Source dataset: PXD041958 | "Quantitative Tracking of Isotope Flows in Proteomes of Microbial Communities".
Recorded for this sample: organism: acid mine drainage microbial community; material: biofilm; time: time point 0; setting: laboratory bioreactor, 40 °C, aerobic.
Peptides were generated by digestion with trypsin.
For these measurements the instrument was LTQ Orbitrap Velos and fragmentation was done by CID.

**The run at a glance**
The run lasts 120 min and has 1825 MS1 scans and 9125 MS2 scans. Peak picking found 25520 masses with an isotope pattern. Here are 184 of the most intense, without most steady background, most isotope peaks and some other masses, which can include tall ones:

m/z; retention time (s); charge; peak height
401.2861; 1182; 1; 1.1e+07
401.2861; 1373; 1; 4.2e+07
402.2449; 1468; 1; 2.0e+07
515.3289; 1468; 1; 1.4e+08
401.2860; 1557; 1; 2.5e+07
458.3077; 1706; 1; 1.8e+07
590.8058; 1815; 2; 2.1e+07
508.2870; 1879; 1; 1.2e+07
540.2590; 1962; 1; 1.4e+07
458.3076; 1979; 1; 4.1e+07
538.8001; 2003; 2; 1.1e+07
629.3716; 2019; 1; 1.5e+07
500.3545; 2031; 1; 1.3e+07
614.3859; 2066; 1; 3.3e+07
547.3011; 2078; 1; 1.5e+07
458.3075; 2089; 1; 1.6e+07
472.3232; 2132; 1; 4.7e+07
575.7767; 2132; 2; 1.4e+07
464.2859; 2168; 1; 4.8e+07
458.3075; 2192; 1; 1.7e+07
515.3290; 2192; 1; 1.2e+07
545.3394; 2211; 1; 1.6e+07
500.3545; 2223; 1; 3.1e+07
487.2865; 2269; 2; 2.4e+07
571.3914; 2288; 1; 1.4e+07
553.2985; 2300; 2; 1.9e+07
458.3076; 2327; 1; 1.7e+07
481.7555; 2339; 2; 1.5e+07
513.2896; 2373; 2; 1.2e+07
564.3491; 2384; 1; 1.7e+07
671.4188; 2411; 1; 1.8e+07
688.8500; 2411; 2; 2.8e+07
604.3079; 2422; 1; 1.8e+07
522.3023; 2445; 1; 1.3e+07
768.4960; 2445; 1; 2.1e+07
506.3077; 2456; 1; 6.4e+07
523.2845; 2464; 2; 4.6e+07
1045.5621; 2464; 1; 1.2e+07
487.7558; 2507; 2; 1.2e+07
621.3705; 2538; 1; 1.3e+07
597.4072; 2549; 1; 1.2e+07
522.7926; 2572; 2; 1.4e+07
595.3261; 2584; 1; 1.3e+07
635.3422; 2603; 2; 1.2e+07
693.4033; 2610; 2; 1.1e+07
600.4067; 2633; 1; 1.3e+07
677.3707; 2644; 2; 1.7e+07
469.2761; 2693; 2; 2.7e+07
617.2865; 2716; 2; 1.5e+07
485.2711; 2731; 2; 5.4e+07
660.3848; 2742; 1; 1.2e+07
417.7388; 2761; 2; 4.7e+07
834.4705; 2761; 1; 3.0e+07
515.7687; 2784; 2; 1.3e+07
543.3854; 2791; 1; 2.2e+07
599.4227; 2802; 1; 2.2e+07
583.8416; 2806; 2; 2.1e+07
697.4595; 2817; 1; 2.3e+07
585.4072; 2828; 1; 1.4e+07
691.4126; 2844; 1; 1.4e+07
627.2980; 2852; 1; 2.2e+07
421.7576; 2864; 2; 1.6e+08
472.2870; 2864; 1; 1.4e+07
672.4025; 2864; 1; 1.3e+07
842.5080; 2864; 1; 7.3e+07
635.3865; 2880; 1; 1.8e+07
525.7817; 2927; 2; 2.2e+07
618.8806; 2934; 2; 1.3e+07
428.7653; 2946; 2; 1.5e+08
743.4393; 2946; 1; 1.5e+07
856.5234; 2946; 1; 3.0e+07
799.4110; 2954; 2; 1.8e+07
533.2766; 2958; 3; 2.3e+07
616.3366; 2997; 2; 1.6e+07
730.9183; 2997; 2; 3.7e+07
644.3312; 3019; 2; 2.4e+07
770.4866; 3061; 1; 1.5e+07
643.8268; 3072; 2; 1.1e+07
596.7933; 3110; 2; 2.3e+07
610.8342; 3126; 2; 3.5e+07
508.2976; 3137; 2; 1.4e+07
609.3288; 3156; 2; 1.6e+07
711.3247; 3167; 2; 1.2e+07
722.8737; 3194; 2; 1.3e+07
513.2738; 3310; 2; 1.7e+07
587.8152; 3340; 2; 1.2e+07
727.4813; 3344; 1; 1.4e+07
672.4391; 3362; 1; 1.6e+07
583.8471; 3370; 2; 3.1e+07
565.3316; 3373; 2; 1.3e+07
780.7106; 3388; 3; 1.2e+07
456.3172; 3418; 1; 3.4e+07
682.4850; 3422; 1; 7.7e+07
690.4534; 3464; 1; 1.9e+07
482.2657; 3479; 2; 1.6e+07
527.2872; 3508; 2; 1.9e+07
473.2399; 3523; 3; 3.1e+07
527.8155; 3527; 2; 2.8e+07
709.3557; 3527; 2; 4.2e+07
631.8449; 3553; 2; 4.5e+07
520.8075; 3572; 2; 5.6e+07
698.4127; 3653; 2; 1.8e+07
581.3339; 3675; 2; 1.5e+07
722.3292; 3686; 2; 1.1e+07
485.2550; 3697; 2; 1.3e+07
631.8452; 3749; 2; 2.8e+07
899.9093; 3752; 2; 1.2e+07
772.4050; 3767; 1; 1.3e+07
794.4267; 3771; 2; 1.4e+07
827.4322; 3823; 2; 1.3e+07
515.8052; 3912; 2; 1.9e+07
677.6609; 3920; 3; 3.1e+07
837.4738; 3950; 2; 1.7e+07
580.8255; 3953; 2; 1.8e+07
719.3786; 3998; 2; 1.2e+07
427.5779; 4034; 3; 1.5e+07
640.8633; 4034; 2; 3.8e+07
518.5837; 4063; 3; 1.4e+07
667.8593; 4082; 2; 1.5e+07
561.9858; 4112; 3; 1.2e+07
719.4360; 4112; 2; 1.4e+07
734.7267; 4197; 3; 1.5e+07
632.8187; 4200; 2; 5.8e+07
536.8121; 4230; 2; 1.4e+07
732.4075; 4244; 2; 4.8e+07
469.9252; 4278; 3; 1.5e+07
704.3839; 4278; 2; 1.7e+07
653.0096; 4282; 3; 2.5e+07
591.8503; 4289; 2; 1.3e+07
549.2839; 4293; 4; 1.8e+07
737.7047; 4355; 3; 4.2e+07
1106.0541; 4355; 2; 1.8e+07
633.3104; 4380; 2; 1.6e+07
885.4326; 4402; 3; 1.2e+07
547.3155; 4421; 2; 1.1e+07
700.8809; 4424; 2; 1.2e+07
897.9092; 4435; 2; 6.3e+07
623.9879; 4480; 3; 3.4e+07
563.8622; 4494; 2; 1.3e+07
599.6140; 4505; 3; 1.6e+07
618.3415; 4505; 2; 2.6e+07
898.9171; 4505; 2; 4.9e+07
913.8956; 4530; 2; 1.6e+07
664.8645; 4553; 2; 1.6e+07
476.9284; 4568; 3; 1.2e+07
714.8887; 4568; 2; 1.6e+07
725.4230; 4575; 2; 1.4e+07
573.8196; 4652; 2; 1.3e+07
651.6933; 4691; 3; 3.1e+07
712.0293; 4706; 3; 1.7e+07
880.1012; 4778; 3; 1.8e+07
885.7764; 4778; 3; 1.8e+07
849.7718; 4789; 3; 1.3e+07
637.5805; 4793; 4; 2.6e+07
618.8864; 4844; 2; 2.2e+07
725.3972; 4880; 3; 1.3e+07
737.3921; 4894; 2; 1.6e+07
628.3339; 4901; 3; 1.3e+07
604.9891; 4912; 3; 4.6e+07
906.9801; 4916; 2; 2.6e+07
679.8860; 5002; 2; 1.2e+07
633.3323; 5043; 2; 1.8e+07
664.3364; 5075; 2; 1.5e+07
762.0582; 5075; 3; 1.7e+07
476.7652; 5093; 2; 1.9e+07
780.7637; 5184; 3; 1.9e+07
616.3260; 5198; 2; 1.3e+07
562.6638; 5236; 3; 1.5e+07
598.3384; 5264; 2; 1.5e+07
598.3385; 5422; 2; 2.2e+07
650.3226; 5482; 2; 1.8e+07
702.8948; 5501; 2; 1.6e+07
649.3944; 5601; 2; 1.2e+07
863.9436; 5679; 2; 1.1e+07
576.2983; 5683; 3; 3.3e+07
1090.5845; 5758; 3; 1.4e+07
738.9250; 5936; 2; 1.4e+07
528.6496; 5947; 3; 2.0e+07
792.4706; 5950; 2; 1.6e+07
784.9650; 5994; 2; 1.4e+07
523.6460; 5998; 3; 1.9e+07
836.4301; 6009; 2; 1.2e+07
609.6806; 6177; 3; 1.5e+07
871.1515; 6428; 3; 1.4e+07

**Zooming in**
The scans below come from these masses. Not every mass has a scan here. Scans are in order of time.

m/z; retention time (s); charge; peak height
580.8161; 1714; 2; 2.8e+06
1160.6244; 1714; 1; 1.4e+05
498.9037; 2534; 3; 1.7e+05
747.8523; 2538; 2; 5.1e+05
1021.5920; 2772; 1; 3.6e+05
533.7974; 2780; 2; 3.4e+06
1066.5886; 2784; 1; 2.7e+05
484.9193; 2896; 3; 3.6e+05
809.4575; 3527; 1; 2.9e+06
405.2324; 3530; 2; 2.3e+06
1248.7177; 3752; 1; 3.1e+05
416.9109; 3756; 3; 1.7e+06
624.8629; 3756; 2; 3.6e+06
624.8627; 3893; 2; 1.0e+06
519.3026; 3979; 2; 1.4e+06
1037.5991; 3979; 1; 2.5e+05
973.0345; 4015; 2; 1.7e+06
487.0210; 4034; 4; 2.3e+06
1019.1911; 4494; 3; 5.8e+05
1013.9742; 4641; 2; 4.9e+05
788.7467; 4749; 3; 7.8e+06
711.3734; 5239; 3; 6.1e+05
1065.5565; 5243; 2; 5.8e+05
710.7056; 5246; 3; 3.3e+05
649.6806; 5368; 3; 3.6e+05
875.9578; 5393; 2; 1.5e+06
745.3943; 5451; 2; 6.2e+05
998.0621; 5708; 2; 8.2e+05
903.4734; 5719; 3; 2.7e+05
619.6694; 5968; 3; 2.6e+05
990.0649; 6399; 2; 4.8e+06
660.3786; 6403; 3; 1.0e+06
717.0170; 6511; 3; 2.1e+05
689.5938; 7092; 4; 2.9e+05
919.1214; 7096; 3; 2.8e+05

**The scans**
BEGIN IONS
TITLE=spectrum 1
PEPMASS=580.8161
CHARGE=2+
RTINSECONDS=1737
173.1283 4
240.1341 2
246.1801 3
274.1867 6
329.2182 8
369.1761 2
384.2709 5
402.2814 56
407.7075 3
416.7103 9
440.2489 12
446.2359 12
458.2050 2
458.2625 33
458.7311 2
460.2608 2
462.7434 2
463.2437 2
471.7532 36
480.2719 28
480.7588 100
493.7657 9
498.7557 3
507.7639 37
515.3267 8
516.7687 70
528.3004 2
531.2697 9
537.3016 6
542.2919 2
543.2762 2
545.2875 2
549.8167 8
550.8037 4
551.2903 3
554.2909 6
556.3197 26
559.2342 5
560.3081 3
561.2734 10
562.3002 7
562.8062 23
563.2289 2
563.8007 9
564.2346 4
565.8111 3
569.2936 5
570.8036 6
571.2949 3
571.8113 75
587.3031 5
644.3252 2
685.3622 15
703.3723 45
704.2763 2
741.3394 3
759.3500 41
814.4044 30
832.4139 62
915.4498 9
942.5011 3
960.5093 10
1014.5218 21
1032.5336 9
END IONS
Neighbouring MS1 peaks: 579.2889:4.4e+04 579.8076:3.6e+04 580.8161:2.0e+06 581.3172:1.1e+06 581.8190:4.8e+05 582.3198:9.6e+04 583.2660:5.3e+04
Ranking:
1. SLKEEGDRVK | 99%
Peaks accounted for:
246.1801,y2
402.2814,y3
703.3723,y6
832.4139,y7
416.7103,y7 2+
960.5093,y8
480.7588,y8 2+
537.3016,y9 2+
329.2182,b3
458.2625,b4
587.3031,b5
644.3252,b6
759.3500,b7
915.4498,b8
1014.5218,b9
507.7639,b9 2+
384.2709,y3-H2O
556.3197,y5-H2O
685.3622,y6-H2O
814.4044,y7-H2O
407.7075,y7-H2O 2+
942.5011,y8-H2O
471.7532,y8-H2O 2+
528.3004,y9-H2O 2+
440.2489,b4-H2O
569.2936,b5-H2O
741.3394,b7-H2O
498.7557,b9-H2O 2+
173.1283,a2
571.8113,parent-H2O 2+

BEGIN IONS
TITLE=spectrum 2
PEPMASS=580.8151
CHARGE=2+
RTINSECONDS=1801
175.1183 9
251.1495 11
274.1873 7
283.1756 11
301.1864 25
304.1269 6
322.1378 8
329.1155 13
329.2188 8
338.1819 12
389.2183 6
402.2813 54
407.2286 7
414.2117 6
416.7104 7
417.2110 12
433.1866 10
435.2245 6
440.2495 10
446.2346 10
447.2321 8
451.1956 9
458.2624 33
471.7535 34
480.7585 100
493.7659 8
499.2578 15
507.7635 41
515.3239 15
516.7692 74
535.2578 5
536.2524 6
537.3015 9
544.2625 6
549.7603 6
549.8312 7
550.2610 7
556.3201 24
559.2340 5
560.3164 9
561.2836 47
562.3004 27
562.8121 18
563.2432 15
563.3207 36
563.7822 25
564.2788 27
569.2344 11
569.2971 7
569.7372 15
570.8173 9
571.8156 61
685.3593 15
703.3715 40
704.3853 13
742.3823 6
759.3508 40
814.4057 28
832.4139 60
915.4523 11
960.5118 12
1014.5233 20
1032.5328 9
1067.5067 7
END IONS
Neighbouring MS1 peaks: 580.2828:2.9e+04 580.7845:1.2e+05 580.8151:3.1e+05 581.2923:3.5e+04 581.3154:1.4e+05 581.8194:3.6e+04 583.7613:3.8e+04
The same precursor as scan 1. Shared peaks include scan 1's b9 2+, y3, y6, y7, y7 2+, y8, y8 2+ and y9 2+.
Ranking:
1. SLKEEGDRVK | 99%
Peaks accounted for:
402.2813,y3
703.3715,y6
832.4139,y7
416.7104,y7 2+
960.5118,y8
480.7585,y8 2+
537.3015,y9 2+
329.2188,b3
458.2624,b4
759.3508,b7
915.4523,b8
1014.5233,b9
507.7635,b9 2+
556.3201,y5-H2O
685.3593,y6-H2O
814.4057,y7-H2O
471.7535,y8-H2O 2+
440.2495,b4-H2O
569.2971,b5-H2O
571.8156,parent-H2O 2+

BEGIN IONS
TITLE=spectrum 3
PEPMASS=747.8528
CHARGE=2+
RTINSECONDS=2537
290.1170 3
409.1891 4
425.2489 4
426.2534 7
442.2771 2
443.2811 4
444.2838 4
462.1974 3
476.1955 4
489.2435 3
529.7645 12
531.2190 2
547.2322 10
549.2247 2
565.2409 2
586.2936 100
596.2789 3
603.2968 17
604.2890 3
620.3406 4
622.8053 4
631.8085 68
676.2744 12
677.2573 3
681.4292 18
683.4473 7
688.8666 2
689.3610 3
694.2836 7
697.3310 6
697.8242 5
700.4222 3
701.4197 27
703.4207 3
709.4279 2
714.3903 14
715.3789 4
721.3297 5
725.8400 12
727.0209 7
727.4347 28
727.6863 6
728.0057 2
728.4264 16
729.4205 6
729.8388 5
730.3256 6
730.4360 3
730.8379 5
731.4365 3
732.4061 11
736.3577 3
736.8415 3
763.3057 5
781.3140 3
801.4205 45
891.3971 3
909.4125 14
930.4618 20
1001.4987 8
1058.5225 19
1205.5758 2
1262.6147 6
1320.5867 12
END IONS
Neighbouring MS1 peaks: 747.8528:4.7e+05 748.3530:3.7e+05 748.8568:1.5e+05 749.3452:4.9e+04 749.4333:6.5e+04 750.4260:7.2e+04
Ranking:
1. TMGFGAESKPAQDR | 99%
Peaks accounted for:
489.2435,y4
586.2936,y5
714.3903,y6
801.4205,y7
930.4618,y8
1001.4987,y9
1058.5225,y10
529.7645,y10 2+
603.2968,y11 2+
1262.6147,y12
631.8085,y12 2+
697.3310,y13 2+
290.1170,b3
565.2409,b6
694.2836,b7
781.3140,b8
909.4125,b9
1320.5867,b13
622.8053,y12-H2O 2+
476.1955,b5-H2O
547.2322,b6-H2O
676.2744,b7-H2O
763.3057,b8-H2O
891.3971,b9-H2O
425.2489,int(KPAQ)

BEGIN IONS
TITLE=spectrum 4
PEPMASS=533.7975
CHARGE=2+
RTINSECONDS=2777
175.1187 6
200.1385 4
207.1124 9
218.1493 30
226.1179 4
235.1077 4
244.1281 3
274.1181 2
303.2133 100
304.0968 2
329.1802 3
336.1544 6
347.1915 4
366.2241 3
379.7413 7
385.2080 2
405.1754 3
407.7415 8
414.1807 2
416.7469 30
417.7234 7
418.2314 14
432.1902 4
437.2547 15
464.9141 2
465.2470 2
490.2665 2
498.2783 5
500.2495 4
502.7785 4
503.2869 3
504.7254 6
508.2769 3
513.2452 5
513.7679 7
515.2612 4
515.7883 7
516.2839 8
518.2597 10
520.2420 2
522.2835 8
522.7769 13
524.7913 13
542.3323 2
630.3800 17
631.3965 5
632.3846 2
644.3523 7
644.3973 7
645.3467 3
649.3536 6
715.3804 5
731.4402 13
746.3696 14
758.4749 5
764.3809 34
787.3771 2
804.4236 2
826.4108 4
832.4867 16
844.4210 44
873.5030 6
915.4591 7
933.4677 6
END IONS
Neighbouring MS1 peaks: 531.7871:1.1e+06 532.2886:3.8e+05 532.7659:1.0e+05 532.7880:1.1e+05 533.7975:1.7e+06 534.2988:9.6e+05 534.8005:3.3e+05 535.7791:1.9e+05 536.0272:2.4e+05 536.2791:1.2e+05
Ranking:
1. AYTSLIDKR | 99%
Peaks accounted for:
175.1187,y1
303.2133,y2
731.4402,y6
366.2241,y6 2+
832.4867,y7
416.7469,y7 2+
498.2783,y8 2+
235.1077,b2
336.1544,b3
649.3536,b6
764.3809,b7
407.7415,y7-H2O 2+
405.1754,b4-H2O
518.2597,b5-H2O
746.3696,b7-H2O
207.1124,a2
524.7913,parent-H2O 2+
244.1281,int(DK)

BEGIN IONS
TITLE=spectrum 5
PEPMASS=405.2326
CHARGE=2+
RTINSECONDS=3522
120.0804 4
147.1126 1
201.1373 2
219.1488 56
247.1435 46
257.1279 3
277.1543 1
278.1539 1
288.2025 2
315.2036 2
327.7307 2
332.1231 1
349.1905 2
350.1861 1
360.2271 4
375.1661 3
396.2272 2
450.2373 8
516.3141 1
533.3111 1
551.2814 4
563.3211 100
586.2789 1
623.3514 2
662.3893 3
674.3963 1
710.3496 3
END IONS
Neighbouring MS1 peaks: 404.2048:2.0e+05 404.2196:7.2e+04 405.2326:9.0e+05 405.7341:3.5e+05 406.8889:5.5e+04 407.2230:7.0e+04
Ranking:
1. FVITAMK | 99%
Peaks accounted for:
147.1126,y1
278.1539,y2
349.1905,y3
450.2373,y4
563.3211,y5
662.3893,y6
247.1435,b2
360.2271,b3
219.1488,a2
396.2272,parent-H2O 2+
120.0804,Imm-F

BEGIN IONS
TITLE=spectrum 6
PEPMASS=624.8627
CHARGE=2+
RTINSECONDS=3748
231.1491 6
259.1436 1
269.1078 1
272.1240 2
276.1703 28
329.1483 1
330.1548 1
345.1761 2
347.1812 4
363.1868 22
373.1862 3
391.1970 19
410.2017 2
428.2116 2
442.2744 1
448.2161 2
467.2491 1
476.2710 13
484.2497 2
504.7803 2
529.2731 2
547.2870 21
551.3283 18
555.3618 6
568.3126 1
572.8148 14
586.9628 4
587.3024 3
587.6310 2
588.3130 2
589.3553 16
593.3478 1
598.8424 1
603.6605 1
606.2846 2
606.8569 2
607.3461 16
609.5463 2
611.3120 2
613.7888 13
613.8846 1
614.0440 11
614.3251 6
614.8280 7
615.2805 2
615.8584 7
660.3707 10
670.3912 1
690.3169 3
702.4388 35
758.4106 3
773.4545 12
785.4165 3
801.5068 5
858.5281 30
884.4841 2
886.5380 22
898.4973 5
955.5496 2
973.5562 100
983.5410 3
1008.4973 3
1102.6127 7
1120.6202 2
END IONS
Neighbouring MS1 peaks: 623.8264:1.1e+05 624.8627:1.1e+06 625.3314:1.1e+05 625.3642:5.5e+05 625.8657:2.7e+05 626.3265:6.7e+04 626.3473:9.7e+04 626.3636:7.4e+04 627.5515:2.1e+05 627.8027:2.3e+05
Ranking:
1. FKDGVLLISEK | 95%
Peaks accounted for:
363.1868,y3
476.2710,y4
589.3553,y5
702.4388,y6
801.5068,y7
858.5281,y8
551.3283,y10 2+
276.1703,b2
391.1970,b3
448.2161,b4
547.2870,b5
660.3707,b6
773.4545,b7
886.5380,b8
1102.6127,b10
345.1761,y3-H2O
259.1436,b2-NH3
373.1862,b3-H2O
529.2731,b5-H2O
615.8584,parent-H2O 2+
272.1240,int(DGV)

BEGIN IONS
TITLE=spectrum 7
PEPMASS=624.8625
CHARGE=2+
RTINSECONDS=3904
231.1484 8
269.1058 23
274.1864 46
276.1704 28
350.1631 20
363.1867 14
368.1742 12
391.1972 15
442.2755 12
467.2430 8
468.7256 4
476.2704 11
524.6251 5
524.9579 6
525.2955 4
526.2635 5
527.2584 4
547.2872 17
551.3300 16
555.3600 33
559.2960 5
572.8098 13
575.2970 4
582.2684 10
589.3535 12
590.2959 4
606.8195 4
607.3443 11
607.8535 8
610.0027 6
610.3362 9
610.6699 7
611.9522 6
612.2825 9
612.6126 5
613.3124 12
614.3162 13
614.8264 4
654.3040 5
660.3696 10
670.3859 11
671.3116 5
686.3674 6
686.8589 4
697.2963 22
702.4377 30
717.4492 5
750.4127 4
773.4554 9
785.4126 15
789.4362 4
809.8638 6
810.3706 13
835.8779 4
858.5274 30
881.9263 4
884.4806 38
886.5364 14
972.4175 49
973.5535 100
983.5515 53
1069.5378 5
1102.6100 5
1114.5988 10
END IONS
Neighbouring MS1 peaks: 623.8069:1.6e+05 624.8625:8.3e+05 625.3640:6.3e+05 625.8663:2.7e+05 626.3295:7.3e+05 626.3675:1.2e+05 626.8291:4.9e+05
The same precursor as scan 6, but 3 min later. Shared peaks include that scan's b8, b10, y3, y4, y5, y6, y8 and y10 2+.
Ranking:
1. FKDGVLLISEK | 95%
Peaks accounted for:
363.1867,y3
476.2704,y4
589.3535,y5
702.4377,y6
858.5274,y8
551.3300,y10 2+
276.1704,b2
391.1972,b3
547.2872,b5
660.3696,b6
773.4554,b7
886.5364,b8
1102.6100,b10

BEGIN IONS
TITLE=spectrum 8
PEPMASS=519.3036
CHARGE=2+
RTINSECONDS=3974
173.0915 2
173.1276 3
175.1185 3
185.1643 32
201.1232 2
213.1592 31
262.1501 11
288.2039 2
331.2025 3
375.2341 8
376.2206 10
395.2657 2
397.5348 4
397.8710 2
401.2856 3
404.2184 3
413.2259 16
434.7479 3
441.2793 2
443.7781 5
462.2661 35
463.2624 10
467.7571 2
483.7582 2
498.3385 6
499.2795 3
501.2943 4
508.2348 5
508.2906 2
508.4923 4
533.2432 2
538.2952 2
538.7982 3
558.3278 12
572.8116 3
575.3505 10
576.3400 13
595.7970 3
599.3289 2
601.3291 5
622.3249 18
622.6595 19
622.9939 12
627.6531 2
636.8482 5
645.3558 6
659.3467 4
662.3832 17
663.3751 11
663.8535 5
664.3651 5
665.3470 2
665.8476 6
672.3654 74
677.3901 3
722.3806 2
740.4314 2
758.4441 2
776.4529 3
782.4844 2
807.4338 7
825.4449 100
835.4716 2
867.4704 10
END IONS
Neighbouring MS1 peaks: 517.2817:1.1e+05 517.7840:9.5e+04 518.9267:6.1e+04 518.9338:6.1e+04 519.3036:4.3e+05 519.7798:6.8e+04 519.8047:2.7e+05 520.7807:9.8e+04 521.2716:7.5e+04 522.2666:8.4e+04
Ranking:
1. LVYSLSLSR | 99%
Peaks accounted for:
175.1185,y1
262.1501,y2
375.2341,y3
462.2661,y4
575.3505,y5
662.3832,y6
825.4449,y7
413.2259,y7 2+
213.1592,b2
376.2206,b3
576.3400,b5
663.3751,b6
776.4529,b7
807.4338,y7-H2O
404.2184,y7-H2O 2+
558.3278,b5-H2O
645.3558,b6-H2O
758.4441,b7-H2O
185.1643,a2
173.1276,int(SL-CO)
201.1232,int(SL)

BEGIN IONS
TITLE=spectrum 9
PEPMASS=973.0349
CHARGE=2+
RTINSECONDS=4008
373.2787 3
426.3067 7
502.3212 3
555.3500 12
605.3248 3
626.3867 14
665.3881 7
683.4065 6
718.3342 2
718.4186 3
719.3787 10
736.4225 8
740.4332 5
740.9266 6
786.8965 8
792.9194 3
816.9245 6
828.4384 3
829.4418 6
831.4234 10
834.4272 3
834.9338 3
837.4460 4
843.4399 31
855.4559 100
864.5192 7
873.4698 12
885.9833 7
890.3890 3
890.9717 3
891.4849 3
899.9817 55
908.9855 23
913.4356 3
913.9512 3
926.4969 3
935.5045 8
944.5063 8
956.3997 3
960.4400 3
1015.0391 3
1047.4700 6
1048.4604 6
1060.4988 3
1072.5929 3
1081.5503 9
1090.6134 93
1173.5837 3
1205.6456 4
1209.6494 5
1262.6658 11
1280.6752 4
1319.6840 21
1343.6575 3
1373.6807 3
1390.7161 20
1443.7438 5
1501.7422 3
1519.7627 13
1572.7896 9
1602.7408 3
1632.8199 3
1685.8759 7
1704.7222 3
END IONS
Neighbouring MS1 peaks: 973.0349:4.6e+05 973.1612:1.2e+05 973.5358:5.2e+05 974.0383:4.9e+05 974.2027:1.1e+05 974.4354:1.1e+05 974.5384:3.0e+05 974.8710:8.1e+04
Ranking:
1. KALIEAGGDPEKAYEILK | 99%
Peaks accounted for:
373.2787,y3
502.3212,y4
665.3881,y5
736.4225,y6
864.5192,y7
1090.6134,y9
1205.6456,y10
1262.6658,y11
1319.6840,y12
1390.7161,y13
1519.7627,y14
816.9245,y15 2+
873.4698,y16 2+
908.9855,y17 2+
426.3067,b4
555.3500,b5
626.3867,b6
683.4065,b7
740.4332,b8
855.4559,b9
1081.5503,b11
1209.6494,b12
605.3248,b12 2+
1280.6752,b13
1443.7438,b14
1572.7896,b15
786.8965,b15 2+
1685.8759,b16
843.4399,b16 2+
899.9817,b17 2+
718.4186,y6-H2O
1072.5929,y9-H2O
1373.6807,y13-NH3
1501.7422,y14-H2O
837.4460,b9-H2O
834.4272,b16-H2O 2+
834.9338,b16-NH3 2+
890.9717,b17-H2O 2+

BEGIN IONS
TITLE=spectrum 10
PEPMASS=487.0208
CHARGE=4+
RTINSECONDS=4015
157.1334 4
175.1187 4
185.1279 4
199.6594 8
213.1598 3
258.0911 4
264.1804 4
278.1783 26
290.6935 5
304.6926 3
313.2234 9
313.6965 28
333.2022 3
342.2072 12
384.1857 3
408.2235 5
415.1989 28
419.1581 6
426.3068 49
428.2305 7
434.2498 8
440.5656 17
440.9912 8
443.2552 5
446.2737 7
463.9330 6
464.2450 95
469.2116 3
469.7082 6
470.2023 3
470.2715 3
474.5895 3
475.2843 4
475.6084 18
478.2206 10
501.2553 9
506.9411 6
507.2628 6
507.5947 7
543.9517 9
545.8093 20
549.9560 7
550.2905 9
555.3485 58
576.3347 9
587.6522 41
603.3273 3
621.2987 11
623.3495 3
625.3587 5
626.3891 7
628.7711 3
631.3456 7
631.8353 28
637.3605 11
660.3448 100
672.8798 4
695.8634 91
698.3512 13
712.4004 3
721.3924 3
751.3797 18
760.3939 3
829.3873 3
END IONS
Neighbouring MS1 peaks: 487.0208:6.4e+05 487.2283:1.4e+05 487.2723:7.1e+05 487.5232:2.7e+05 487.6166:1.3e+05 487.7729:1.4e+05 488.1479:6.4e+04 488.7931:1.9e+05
Same neutral mass as scan 9, in a different charge state and at about the same time. Recurring here: that scan's b4, b5 and b6.
Ranking:
1. KALIEAGGDPEKAYEILK | 90%
Peaks accounted for:
545.8093,y9 2+
603.3273,y10 2+
631.8353,y11 2+
660.3448,y12 2+
440.5656,y12 3+
695.8634,y13 2+
464.2450,y13 3+
507.2628,y14 3+
313.2234,b3
426.3068,b4
555.3485,b5
278.1783,b5 2+
626.3891,b6
313.6965,b6 2+
342.2072,b7 2+
428.2305,b9 2+
751.3797,y14-H2O 2+
304.6926,b6-H2O 2+
157.1334,int(AL-CO)
185.1279,int(AL)
507.5947,y14 3+ iso1

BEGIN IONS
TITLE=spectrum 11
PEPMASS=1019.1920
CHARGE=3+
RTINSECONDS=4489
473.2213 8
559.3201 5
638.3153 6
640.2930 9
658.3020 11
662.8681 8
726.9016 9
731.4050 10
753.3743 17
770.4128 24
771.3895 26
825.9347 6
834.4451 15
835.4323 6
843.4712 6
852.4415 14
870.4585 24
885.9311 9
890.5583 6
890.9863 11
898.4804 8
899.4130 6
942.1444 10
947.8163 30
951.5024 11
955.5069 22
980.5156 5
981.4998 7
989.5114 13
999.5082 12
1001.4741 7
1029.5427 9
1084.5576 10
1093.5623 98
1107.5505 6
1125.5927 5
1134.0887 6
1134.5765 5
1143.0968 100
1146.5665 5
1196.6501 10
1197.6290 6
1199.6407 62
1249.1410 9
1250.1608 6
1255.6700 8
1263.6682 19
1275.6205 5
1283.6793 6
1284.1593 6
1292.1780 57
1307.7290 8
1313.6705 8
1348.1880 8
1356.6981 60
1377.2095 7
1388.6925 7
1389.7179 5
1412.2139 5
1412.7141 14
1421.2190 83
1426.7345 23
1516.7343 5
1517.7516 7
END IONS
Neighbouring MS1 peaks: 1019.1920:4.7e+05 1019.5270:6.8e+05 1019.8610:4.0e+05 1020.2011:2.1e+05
Ranking:
1. TLEEGQLVEFEIQSGAKGPQAANVQKVNA | 99%
Peaks accounted for:
559.3201,y5
843.4712,y8
1196.6501,y12
662.8681,y13 2+
726.9016,y15 2+
770.4128,y16 2+
834.4451,y17 2+
890.9863,y18 2+
955.5069,y19 2+
1093.5623,y21 2+
1143.0968,y22 2+
1199.6407,y23 2+
1263.6682,y24 2+
1292.1780,y25 2+
1356.6981,y26 2+
1421.2190,y27 2+
947.8163,y27 3+
473.2213,b4
658.3020,b6
771.3895,b7
870.4585,b8
999.5082,b9
1146.5665,b10
1275.6205,b11
1388.6925,b12
1516.7343,b13
1249.1410,b24 2+
1377.2095,b26 2+
1426.7345,b27 2+
825.9347,y17-NH3 2+
1084.5576,y21-H2O 2+
1134.0887,y22-H2O 2+
1134.5765,y22-NH3 2+
1283.6793,y25-NH3 2+
1348.1880,y26-NH3 2+
1412.2139,y27-H2O 2+
1412.7141,y27-NH3 2+
640.2930,b6-H2O
753.3743,b7-H2O
852.4415,b8-H2O
981.4998,b9-H2O

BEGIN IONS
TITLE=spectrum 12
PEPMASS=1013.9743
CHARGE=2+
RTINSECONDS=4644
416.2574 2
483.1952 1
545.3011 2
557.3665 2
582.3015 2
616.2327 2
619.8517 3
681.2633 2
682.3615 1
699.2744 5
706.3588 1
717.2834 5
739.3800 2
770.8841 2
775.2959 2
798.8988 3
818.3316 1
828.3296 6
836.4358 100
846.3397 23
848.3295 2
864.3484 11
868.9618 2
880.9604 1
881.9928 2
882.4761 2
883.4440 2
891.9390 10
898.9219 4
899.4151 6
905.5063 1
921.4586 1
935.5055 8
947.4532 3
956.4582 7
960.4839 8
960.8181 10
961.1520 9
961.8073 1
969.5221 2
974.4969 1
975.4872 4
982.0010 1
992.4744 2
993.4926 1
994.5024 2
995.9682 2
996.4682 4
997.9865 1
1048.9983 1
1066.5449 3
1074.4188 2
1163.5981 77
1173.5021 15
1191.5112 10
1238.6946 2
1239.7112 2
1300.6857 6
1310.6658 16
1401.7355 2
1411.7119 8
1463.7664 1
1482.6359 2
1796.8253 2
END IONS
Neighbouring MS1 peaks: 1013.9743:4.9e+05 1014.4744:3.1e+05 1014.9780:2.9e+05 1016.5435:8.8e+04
Ranking:
1. DEWGGATFPMVPGHEIAGR | 99%
Peaks accounted for:
416.2574,y4
545.3011,y5
682.3615,y6
739.3800,y7
836.4358,y8
935.5055,y9
1066.5449,y10
1163.5981,y11
582.3015,y11 2+
1310.6658,y12
1411.7119,y13
706.3588,y13 2+
798.8988,y16 2+
891.9390,y17 2+
956.4582,y18 2+
616.2327,b6
717.2834,b7
864.3484,b8
1191.5112,b11
1482.6359,b14
947.4532,y18-H2O 2+
699.2744,b7-H2O
846.3397,b8-H2O
1173.5021,b11-H2O

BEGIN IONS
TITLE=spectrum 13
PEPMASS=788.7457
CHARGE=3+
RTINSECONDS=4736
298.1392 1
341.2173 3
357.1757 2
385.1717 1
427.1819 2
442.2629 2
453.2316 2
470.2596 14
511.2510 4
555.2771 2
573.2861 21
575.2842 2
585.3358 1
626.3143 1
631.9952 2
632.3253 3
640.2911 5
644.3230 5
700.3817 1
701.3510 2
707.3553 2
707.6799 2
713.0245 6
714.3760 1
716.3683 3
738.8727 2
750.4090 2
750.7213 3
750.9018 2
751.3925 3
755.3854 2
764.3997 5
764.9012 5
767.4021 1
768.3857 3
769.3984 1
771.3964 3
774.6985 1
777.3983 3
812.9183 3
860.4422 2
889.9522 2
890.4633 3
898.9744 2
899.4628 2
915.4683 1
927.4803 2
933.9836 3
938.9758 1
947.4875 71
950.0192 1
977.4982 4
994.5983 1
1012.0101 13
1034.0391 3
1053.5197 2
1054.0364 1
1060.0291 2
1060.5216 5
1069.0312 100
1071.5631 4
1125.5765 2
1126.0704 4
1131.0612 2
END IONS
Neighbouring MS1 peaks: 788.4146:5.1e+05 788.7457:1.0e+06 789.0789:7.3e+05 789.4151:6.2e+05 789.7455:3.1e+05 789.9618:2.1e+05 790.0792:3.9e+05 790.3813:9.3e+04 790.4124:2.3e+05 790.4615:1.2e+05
Ranking:
1. IINEPTAASLAYGIDKVNQSMK with an M+1 precursor | 90%
Peaks accounted for:
777.3983,y14 2+
812.9183,y15 2+
947.4875,y18 2+
1012.0101,y19 2+
1069.0312,y20 2+
713.0245,y20 3+
1125.5765,y21 2+
750.7213,y21 3+
341.2173,b3
470.2596,b4
889.9522,y17-H2O 2+
938.9758,y18-NH3 2+
1060.0291,y20-H2O 2+
1060.5216,y20-NH3 2+
453.2316,b4-NH3
927.4803,b18-NH3 2+
442.2629,a4
357.1757,int(INE)
1126.0704,y21 2+ iso1

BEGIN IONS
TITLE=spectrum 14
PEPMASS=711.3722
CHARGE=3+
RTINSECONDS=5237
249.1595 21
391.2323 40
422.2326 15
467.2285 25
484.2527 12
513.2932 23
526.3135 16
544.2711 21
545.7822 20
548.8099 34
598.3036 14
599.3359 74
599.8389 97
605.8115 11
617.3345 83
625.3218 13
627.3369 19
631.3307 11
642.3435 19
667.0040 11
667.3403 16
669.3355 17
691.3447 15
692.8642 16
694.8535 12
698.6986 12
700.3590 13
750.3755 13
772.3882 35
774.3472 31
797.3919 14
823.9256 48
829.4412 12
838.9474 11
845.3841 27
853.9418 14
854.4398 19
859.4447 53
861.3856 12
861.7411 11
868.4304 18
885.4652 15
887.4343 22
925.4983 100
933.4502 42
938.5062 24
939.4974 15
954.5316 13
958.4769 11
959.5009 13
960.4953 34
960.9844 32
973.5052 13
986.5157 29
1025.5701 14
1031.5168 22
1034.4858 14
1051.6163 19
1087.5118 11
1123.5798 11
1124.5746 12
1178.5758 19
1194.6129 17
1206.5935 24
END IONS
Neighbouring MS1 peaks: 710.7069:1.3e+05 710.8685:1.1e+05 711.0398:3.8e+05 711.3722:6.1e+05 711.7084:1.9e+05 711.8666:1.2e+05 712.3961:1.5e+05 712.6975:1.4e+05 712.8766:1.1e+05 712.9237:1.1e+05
Ranking:
1. LPVVNFAAGGVATPADGALMMK with an M+2 precursor | 60%
Peaks accounted for:
933.4502,y9
467.2285,y9 2+
1034.4858,y10
960.4953,y20 2+
1025.5701,b11
1087.5118,y11-H2O
544.2711,y11-H2O 2+

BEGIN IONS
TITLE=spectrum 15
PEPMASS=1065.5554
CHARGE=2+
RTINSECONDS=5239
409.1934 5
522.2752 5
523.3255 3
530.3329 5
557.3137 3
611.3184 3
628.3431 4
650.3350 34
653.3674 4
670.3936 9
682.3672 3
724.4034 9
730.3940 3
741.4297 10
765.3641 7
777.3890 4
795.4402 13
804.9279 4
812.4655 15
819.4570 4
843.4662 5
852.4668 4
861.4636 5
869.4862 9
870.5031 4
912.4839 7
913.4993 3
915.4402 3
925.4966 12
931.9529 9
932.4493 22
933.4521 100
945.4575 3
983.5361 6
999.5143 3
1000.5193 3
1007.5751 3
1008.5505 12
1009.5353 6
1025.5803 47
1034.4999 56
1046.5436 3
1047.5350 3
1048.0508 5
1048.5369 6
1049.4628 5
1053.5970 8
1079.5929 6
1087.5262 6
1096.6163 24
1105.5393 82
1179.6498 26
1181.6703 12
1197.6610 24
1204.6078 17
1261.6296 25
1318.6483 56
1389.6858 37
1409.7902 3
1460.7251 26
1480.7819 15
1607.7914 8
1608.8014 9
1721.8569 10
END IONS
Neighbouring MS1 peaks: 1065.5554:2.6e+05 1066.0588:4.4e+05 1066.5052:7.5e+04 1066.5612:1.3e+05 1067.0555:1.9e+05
Ranking:
1. LPVVNFAAGGVATPADGALMMK | 99%
Peaks accounted for:
409.1934,y3
522.2752,y4
650.3350,y6
765.3641,y7
933.4521,y9
1034.4999,y10
1105.5393,y11
1204.6078,y12
1261.6296,y13
1318.6483,y14
1389.6858,y15
1460.7251,y16
1607.7914,y17
523.3255,b5
670.3936,b6
741.4297,b7
812.4655,b8
869.4862,b9
1025.5803,b11
1096.6163,b12
1197.6610,b13
1480.7819,b16
915.4402,y9-H2O
1087.5262,y11-H2O
653.3674,b6-NH3
724.4034,b7-NH3
795.4402,b8-NH3
852.4668,b9-NH3
1007.5751,b11-H2O
1008.5505,b11-NH3
1079.5929,b12-NH3
1179.6498,b13-H2O
628.3431,int(PVVNFA)
1608.8014,y17 iso1

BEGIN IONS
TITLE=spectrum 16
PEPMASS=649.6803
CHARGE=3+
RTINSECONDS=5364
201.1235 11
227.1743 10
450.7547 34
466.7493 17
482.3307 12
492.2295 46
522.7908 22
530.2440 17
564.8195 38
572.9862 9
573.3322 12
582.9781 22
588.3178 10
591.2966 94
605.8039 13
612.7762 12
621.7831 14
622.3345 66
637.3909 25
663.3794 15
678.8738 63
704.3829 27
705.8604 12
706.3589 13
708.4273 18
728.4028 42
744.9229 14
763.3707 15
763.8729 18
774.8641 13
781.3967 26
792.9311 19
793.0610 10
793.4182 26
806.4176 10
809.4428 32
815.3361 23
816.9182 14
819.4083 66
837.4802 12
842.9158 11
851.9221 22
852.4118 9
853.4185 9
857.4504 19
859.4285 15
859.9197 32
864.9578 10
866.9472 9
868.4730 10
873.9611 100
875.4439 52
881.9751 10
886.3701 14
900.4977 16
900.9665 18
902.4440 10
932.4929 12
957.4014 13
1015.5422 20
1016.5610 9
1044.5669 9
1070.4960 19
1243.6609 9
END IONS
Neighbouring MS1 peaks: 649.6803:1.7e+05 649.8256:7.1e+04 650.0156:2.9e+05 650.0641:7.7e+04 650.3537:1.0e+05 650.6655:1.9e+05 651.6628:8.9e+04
Ranking:
1. SLEEAKPIFLDIVQ(deam)Q(deam)SK | 98%
Peaks accounted for:
492.2295,y4
591.2966,y5
704.3829,y6
819.4083,y7
932.4929,y8
466.7493,y8 2+
744.9229,y13 2+
809.4428,y14 2+
873.9611,y15 2+
582.9781,y15 3+
201.1235,b2
530.2440,b5
868.4730,b8
1015.5422,b9
564.8195,b10 2+
1243.6609,b11
622.3345,b11 2+
678.8738,b12 2+
728.4028,b13 2+
792.9311,b14 2+
857.4504,b15 2+
900.9665,b16 2+
588.3178,y10-NH3 2+
864.9578,y15-H2O 2+

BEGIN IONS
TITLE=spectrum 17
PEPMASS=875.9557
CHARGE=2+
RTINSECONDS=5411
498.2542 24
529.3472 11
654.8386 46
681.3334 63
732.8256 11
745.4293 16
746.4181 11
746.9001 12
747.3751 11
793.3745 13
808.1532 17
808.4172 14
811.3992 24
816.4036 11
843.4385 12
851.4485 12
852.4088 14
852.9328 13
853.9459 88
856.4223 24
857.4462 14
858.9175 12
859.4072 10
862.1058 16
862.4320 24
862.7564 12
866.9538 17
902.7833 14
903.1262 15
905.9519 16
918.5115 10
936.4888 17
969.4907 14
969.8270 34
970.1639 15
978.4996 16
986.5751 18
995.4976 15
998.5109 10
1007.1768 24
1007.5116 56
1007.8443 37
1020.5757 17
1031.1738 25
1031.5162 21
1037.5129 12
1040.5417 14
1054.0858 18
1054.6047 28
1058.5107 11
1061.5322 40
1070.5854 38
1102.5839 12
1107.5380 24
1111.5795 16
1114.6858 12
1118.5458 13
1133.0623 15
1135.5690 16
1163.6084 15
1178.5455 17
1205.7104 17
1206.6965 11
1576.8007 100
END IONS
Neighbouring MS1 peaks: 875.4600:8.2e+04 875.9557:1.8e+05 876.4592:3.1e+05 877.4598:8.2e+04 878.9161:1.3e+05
Ranking: no reliable match

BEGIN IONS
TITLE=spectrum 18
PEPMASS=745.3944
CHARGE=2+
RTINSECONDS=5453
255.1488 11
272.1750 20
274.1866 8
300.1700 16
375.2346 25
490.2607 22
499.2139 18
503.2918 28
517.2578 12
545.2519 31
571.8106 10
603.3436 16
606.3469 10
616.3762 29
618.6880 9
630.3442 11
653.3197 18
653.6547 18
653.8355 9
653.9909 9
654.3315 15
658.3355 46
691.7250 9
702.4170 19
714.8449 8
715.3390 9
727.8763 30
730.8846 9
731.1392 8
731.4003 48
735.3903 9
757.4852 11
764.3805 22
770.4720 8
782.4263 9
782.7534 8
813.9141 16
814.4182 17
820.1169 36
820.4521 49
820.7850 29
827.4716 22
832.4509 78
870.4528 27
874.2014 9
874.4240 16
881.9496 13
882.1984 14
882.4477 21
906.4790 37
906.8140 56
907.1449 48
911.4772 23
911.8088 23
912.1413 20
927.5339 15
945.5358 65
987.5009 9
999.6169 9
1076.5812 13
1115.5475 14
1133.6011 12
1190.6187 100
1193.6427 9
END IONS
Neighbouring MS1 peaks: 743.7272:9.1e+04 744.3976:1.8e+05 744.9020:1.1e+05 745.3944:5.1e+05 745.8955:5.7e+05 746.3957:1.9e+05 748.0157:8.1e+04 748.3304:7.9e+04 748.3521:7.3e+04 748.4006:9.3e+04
Ranking:
1. WLGGMLTN(deam)LQTVR | 99%
Peaks accounted for:
274.1866,y2
375.2346,y3
503.2918,y4
616.3762,y5
731.4003,y6
832.4509,y7
945.5358,y8
1076.5812,y9
1133.6011,y10
1190.6187,y11
300.1700,b2
545.2519,b5
658.3355,b6
987.5009,b9
1115.5475,b10
927.5339,y8-H2O
272.1750,a2
517.2578,a5
630.3442,a6

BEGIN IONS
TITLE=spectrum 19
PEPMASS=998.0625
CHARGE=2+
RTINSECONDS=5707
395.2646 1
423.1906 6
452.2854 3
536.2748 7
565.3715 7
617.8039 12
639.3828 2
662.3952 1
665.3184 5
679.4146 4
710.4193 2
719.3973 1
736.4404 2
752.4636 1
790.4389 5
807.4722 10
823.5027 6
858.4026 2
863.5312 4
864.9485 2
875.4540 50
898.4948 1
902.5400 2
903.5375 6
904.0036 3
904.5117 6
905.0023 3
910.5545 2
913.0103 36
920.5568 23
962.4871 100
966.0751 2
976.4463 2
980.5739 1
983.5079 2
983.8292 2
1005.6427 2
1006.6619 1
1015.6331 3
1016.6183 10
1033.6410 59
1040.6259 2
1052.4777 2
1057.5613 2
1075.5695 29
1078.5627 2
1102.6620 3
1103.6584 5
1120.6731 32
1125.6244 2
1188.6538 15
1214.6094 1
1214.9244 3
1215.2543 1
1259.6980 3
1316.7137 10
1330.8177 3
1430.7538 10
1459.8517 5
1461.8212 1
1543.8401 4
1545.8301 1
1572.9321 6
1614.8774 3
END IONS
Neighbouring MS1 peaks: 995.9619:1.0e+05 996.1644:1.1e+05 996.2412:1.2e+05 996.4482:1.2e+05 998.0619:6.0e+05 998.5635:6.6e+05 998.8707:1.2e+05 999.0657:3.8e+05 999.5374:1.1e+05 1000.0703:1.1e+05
Ranking:
1. GIPIAINGALLSPLEIM(ox)EK | 99%
Peaks accounted for:
423.1906,y3
536.2748,y4
665.3184,y5
875.4540,y7
962.4871,y8
1075.5695,y9
1188.6538,y10
1259.6980,y11
1316.7137,y12
1430.7538,y13
1543.8401,y14
1614.8774,y15
913.0103,y17 2+
452.2854,b5
565.3715,b6
679.4146,b7
736.4404,b8
807.4722,b9
920.5568,b10
1033.6410,b11
1120.6731,b12
1330.8177,b14
1459.8517,b15
1572.9321,b16
1057.5613,y9-H2O
904.0036,y17-H2O 2+
790.4389,b9-NH3
902.5400,b10-H2O
903.5375,b10-NH3
1015.6331,b11-H2O
1016.6183,b11-NH3
1102.6620,b12-H2O
1005.6427,a11
395.2646,int(IPIA)
904.5117,y17-H2O 2+ iso1

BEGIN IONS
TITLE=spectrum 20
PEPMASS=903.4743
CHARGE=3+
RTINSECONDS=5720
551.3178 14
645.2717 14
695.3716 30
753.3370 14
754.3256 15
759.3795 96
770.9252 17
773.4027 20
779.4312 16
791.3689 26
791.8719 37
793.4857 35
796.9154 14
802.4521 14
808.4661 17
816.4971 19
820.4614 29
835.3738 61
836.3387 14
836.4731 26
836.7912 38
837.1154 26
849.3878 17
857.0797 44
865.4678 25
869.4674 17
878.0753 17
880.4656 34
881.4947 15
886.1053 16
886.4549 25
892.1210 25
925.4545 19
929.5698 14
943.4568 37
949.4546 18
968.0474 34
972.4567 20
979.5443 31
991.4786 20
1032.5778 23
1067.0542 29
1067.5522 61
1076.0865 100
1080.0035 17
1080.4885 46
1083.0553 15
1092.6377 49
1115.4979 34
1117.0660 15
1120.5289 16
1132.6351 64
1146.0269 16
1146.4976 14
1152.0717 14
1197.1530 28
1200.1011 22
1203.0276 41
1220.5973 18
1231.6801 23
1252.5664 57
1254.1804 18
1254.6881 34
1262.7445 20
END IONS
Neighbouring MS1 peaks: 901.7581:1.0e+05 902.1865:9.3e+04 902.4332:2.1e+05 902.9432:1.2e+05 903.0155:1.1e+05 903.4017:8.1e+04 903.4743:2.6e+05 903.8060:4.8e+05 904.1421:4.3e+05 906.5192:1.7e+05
Ranking:
1. NSNELSEFSDKLLNSTINNLTVKK | 90%
Peaks accounted for:
816.4971,y7
929.5698,y8
1231.6801,y11
793.4857,y14 2+
968.0474,y17 2+
1032.5778,y18 2+
1076.0865,y19 2+
1132.6351,y20 2+
1197.1530,y21 2+
1254.1804,y22 2+
645.2717,b6
1067.5522,y19-NH3 2+
1254.6881,y22 2+ iso1

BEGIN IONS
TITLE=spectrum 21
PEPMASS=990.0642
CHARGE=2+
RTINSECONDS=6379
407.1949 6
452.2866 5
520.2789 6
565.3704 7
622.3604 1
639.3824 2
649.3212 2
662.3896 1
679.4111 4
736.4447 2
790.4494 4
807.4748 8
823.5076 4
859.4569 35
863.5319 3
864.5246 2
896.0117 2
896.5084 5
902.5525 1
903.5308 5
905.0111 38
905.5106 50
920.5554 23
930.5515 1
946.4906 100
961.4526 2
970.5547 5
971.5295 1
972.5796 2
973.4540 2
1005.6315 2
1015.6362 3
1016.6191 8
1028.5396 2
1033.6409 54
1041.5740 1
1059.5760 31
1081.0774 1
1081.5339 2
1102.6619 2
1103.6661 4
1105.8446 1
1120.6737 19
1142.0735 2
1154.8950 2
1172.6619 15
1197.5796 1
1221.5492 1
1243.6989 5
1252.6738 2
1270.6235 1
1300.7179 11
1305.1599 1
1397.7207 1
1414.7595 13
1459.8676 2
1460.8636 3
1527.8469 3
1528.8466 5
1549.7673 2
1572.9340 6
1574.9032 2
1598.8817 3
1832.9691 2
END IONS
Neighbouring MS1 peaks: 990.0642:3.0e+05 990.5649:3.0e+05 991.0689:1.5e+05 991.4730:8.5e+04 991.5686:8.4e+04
Relative to scan 19, this peptide measures about 16.00 Da lighter. Shared peaks include that scan's b5, b6, b7, b9, b10, b11, b12 and b16. Shifted by that mass: that scan's y3 to 407.1949, y4 to 520.2789, y5 to 649.3212, y7 to 859.4569, y8 to 946.4906.
Ranking:
1. GIPIAINGALLSPLEIMEK | 99%
Peaks accounted for:
407.1949,y3
520.2789,y4
649.3212,y5
859.4569,y7
946.4906,y8
1059.5760,y9
1172.6619,y10
1243.6989,y11
1300.7179,y12
1414.7595,y13
1527.8469,y14
1598.8817,y15
905.0111,y17 2+
452.2866,b5
565.3704,b6
679.4111,b7
807.4748,b9
920.5554,b10
1033.6409,b11
1120.6737,b12
1572.9340,b16
1041.5740,y9-H2O
1397.7207,y13-NH3
896.0117,y17-H2O 2+
896.5084,y17-NH3 2+
662.3896,b7-NH3
790.4494,b9-NH3
902.5525,b10-H2O
903.5308,b10-NH3
1015.6362,b11-H2O
1016.6191,b11-NH3
1102.6619,b12-H2O
905.5106,y17 2+ iso1
1528.8466,y14 iso1

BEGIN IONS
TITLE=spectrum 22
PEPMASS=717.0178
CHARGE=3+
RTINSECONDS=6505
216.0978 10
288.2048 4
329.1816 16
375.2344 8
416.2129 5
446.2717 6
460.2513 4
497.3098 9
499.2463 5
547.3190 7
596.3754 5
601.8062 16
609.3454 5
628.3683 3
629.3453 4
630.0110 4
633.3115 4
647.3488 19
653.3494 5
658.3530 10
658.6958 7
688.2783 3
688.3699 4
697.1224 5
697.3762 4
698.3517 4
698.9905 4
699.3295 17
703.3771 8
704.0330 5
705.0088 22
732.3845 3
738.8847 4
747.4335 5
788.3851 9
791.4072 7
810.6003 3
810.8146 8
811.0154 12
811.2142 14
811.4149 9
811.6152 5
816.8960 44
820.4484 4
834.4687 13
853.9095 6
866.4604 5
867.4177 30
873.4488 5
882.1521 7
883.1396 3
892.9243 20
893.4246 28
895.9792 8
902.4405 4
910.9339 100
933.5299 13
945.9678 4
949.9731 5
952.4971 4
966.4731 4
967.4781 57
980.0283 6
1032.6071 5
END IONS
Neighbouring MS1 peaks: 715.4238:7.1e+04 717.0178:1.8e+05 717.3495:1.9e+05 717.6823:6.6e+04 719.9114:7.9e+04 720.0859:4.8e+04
Ranking:
1. TNISTGMPFFDHLLDQ(deam)VGR | 85%
Peaks accounted for:
460.2513,y4
788.3851,y13 2+
816.8960,y14 2+
867.4177,y15 2+
910.9339,y16 2+
967.4781,y17 2+
216.0978,b2
329.1816,b3
416.2129,b4
499.2463,b5-H2O

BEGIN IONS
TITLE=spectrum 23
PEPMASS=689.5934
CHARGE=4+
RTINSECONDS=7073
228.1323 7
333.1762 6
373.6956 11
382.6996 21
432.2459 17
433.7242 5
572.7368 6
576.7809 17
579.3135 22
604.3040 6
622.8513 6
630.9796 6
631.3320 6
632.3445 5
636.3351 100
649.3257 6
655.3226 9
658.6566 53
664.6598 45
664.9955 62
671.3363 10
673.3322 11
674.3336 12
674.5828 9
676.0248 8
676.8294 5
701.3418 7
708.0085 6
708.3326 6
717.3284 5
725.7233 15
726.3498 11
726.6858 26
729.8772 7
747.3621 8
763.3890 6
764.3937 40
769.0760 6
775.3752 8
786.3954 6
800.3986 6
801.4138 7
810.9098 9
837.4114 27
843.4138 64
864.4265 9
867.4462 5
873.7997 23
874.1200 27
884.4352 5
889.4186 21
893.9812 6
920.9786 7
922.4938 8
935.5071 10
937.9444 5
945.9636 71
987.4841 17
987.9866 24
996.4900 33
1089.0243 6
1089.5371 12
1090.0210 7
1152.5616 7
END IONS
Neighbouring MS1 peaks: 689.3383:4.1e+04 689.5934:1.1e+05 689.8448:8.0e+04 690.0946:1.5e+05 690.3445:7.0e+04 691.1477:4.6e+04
Ranking:
1. NIEAITDHELEHIFDLTQGFVEGK | 90%
Peaks accounted for:
333.1762,y3
432.2459,y4
579.3135,y5
636.3351,y6
764.3937,y7
382.6996,y7 2+
800.3986,y21 3+
843.4138,y22 3+
228.1323,b2
889.4186,b15 2+
945.9636,b16 2+
630.9796,b16 3+
996.4900,b17 2+
664.6598,b17 3+
1089.0243,b19 2+
726.3498,b19 3+
775.3752,b20 3+
747.3621,y7-NH3
373.6956,y7-H2O 2+
987.4841,b17-H2O 2+
664.9955,b17 3+ iso1
726.6858,b19 3+ iso1
987.9866,b17-H2O 2+ iso1

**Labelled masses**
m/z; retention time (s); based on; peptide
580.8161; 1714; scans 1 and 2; SLKEEGDRVK
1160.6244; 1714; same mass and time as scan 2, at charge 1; SLKEEGDRVK
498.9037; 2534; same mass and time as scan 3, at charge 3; TMGFGAESKPAQDR
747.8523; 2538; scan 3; TMGFGAESKPAQDR
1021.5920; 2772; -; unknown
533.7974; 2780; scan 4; AYTSLIDKR
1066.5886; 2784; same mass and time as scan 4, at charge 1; AYTSLIDKR
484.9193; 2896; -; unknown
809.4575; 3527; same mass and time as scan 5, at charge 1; FVITAMK
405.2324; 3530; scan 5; FVITAMK
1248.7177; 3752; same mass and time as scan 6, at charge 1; FKDGVLLISEK
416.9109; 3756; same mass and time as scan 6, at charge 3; FKDGVLLISEK
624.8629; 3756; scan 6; FKDGVLLISEK
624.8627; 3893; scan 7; FKDGVLLISEK
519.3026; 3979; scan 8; LVYSLSLSR
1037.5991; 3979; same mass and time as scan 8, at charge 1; LVYSLSLSR
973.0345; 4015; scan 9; KALIEAGGDPEKAYEILK
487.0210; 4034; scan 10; KALIEAGGDPEKAYEILK
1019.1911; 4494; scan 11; TLEEGQLVEFEIQSGAKGPQAANVQKVNA
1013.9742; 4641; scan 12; DEWGGATFPMVPGHEIAGR
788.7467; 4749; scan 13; IINEPTAASLAYGIDKVNQSMK with an M+1 precursor
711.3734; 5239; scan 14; LPVVNFAAGGVATPADGALMMK with an M+2 precursor (uncertain)
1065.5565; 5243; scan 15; LPVVNFAAGGVATPADGALMMK
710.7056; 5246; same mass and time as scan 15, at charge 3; LPVVNFAAGGVATPADGALMMK
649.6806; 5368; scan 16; SLEEAKPIFLDIVQ(deam)Q(deam)SK
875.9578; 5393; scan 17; unknown
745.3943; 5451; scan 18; WLGGMLTN(deam)LQTVR
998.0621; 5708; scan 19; GIPIAINGALLSPLEIM(ox)EK
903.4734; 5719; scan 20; NSNELSEFSDKLLNSTINNLTVKK
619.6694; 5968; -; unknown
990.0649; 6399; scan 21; GIPIAINGALLSPLEIMEK
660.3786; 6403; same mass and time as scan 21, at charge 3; GIPIAINGALLSPLEIMEK
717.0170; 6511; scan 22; TNISTGMPFFDHLLDQ(deam)VGR
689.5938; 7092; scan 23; NIEAITDHELEHIFDLTQGFVEGK
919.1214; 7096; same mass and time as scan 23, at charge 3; NIEAITDHELEHIFDLTQGFVEGK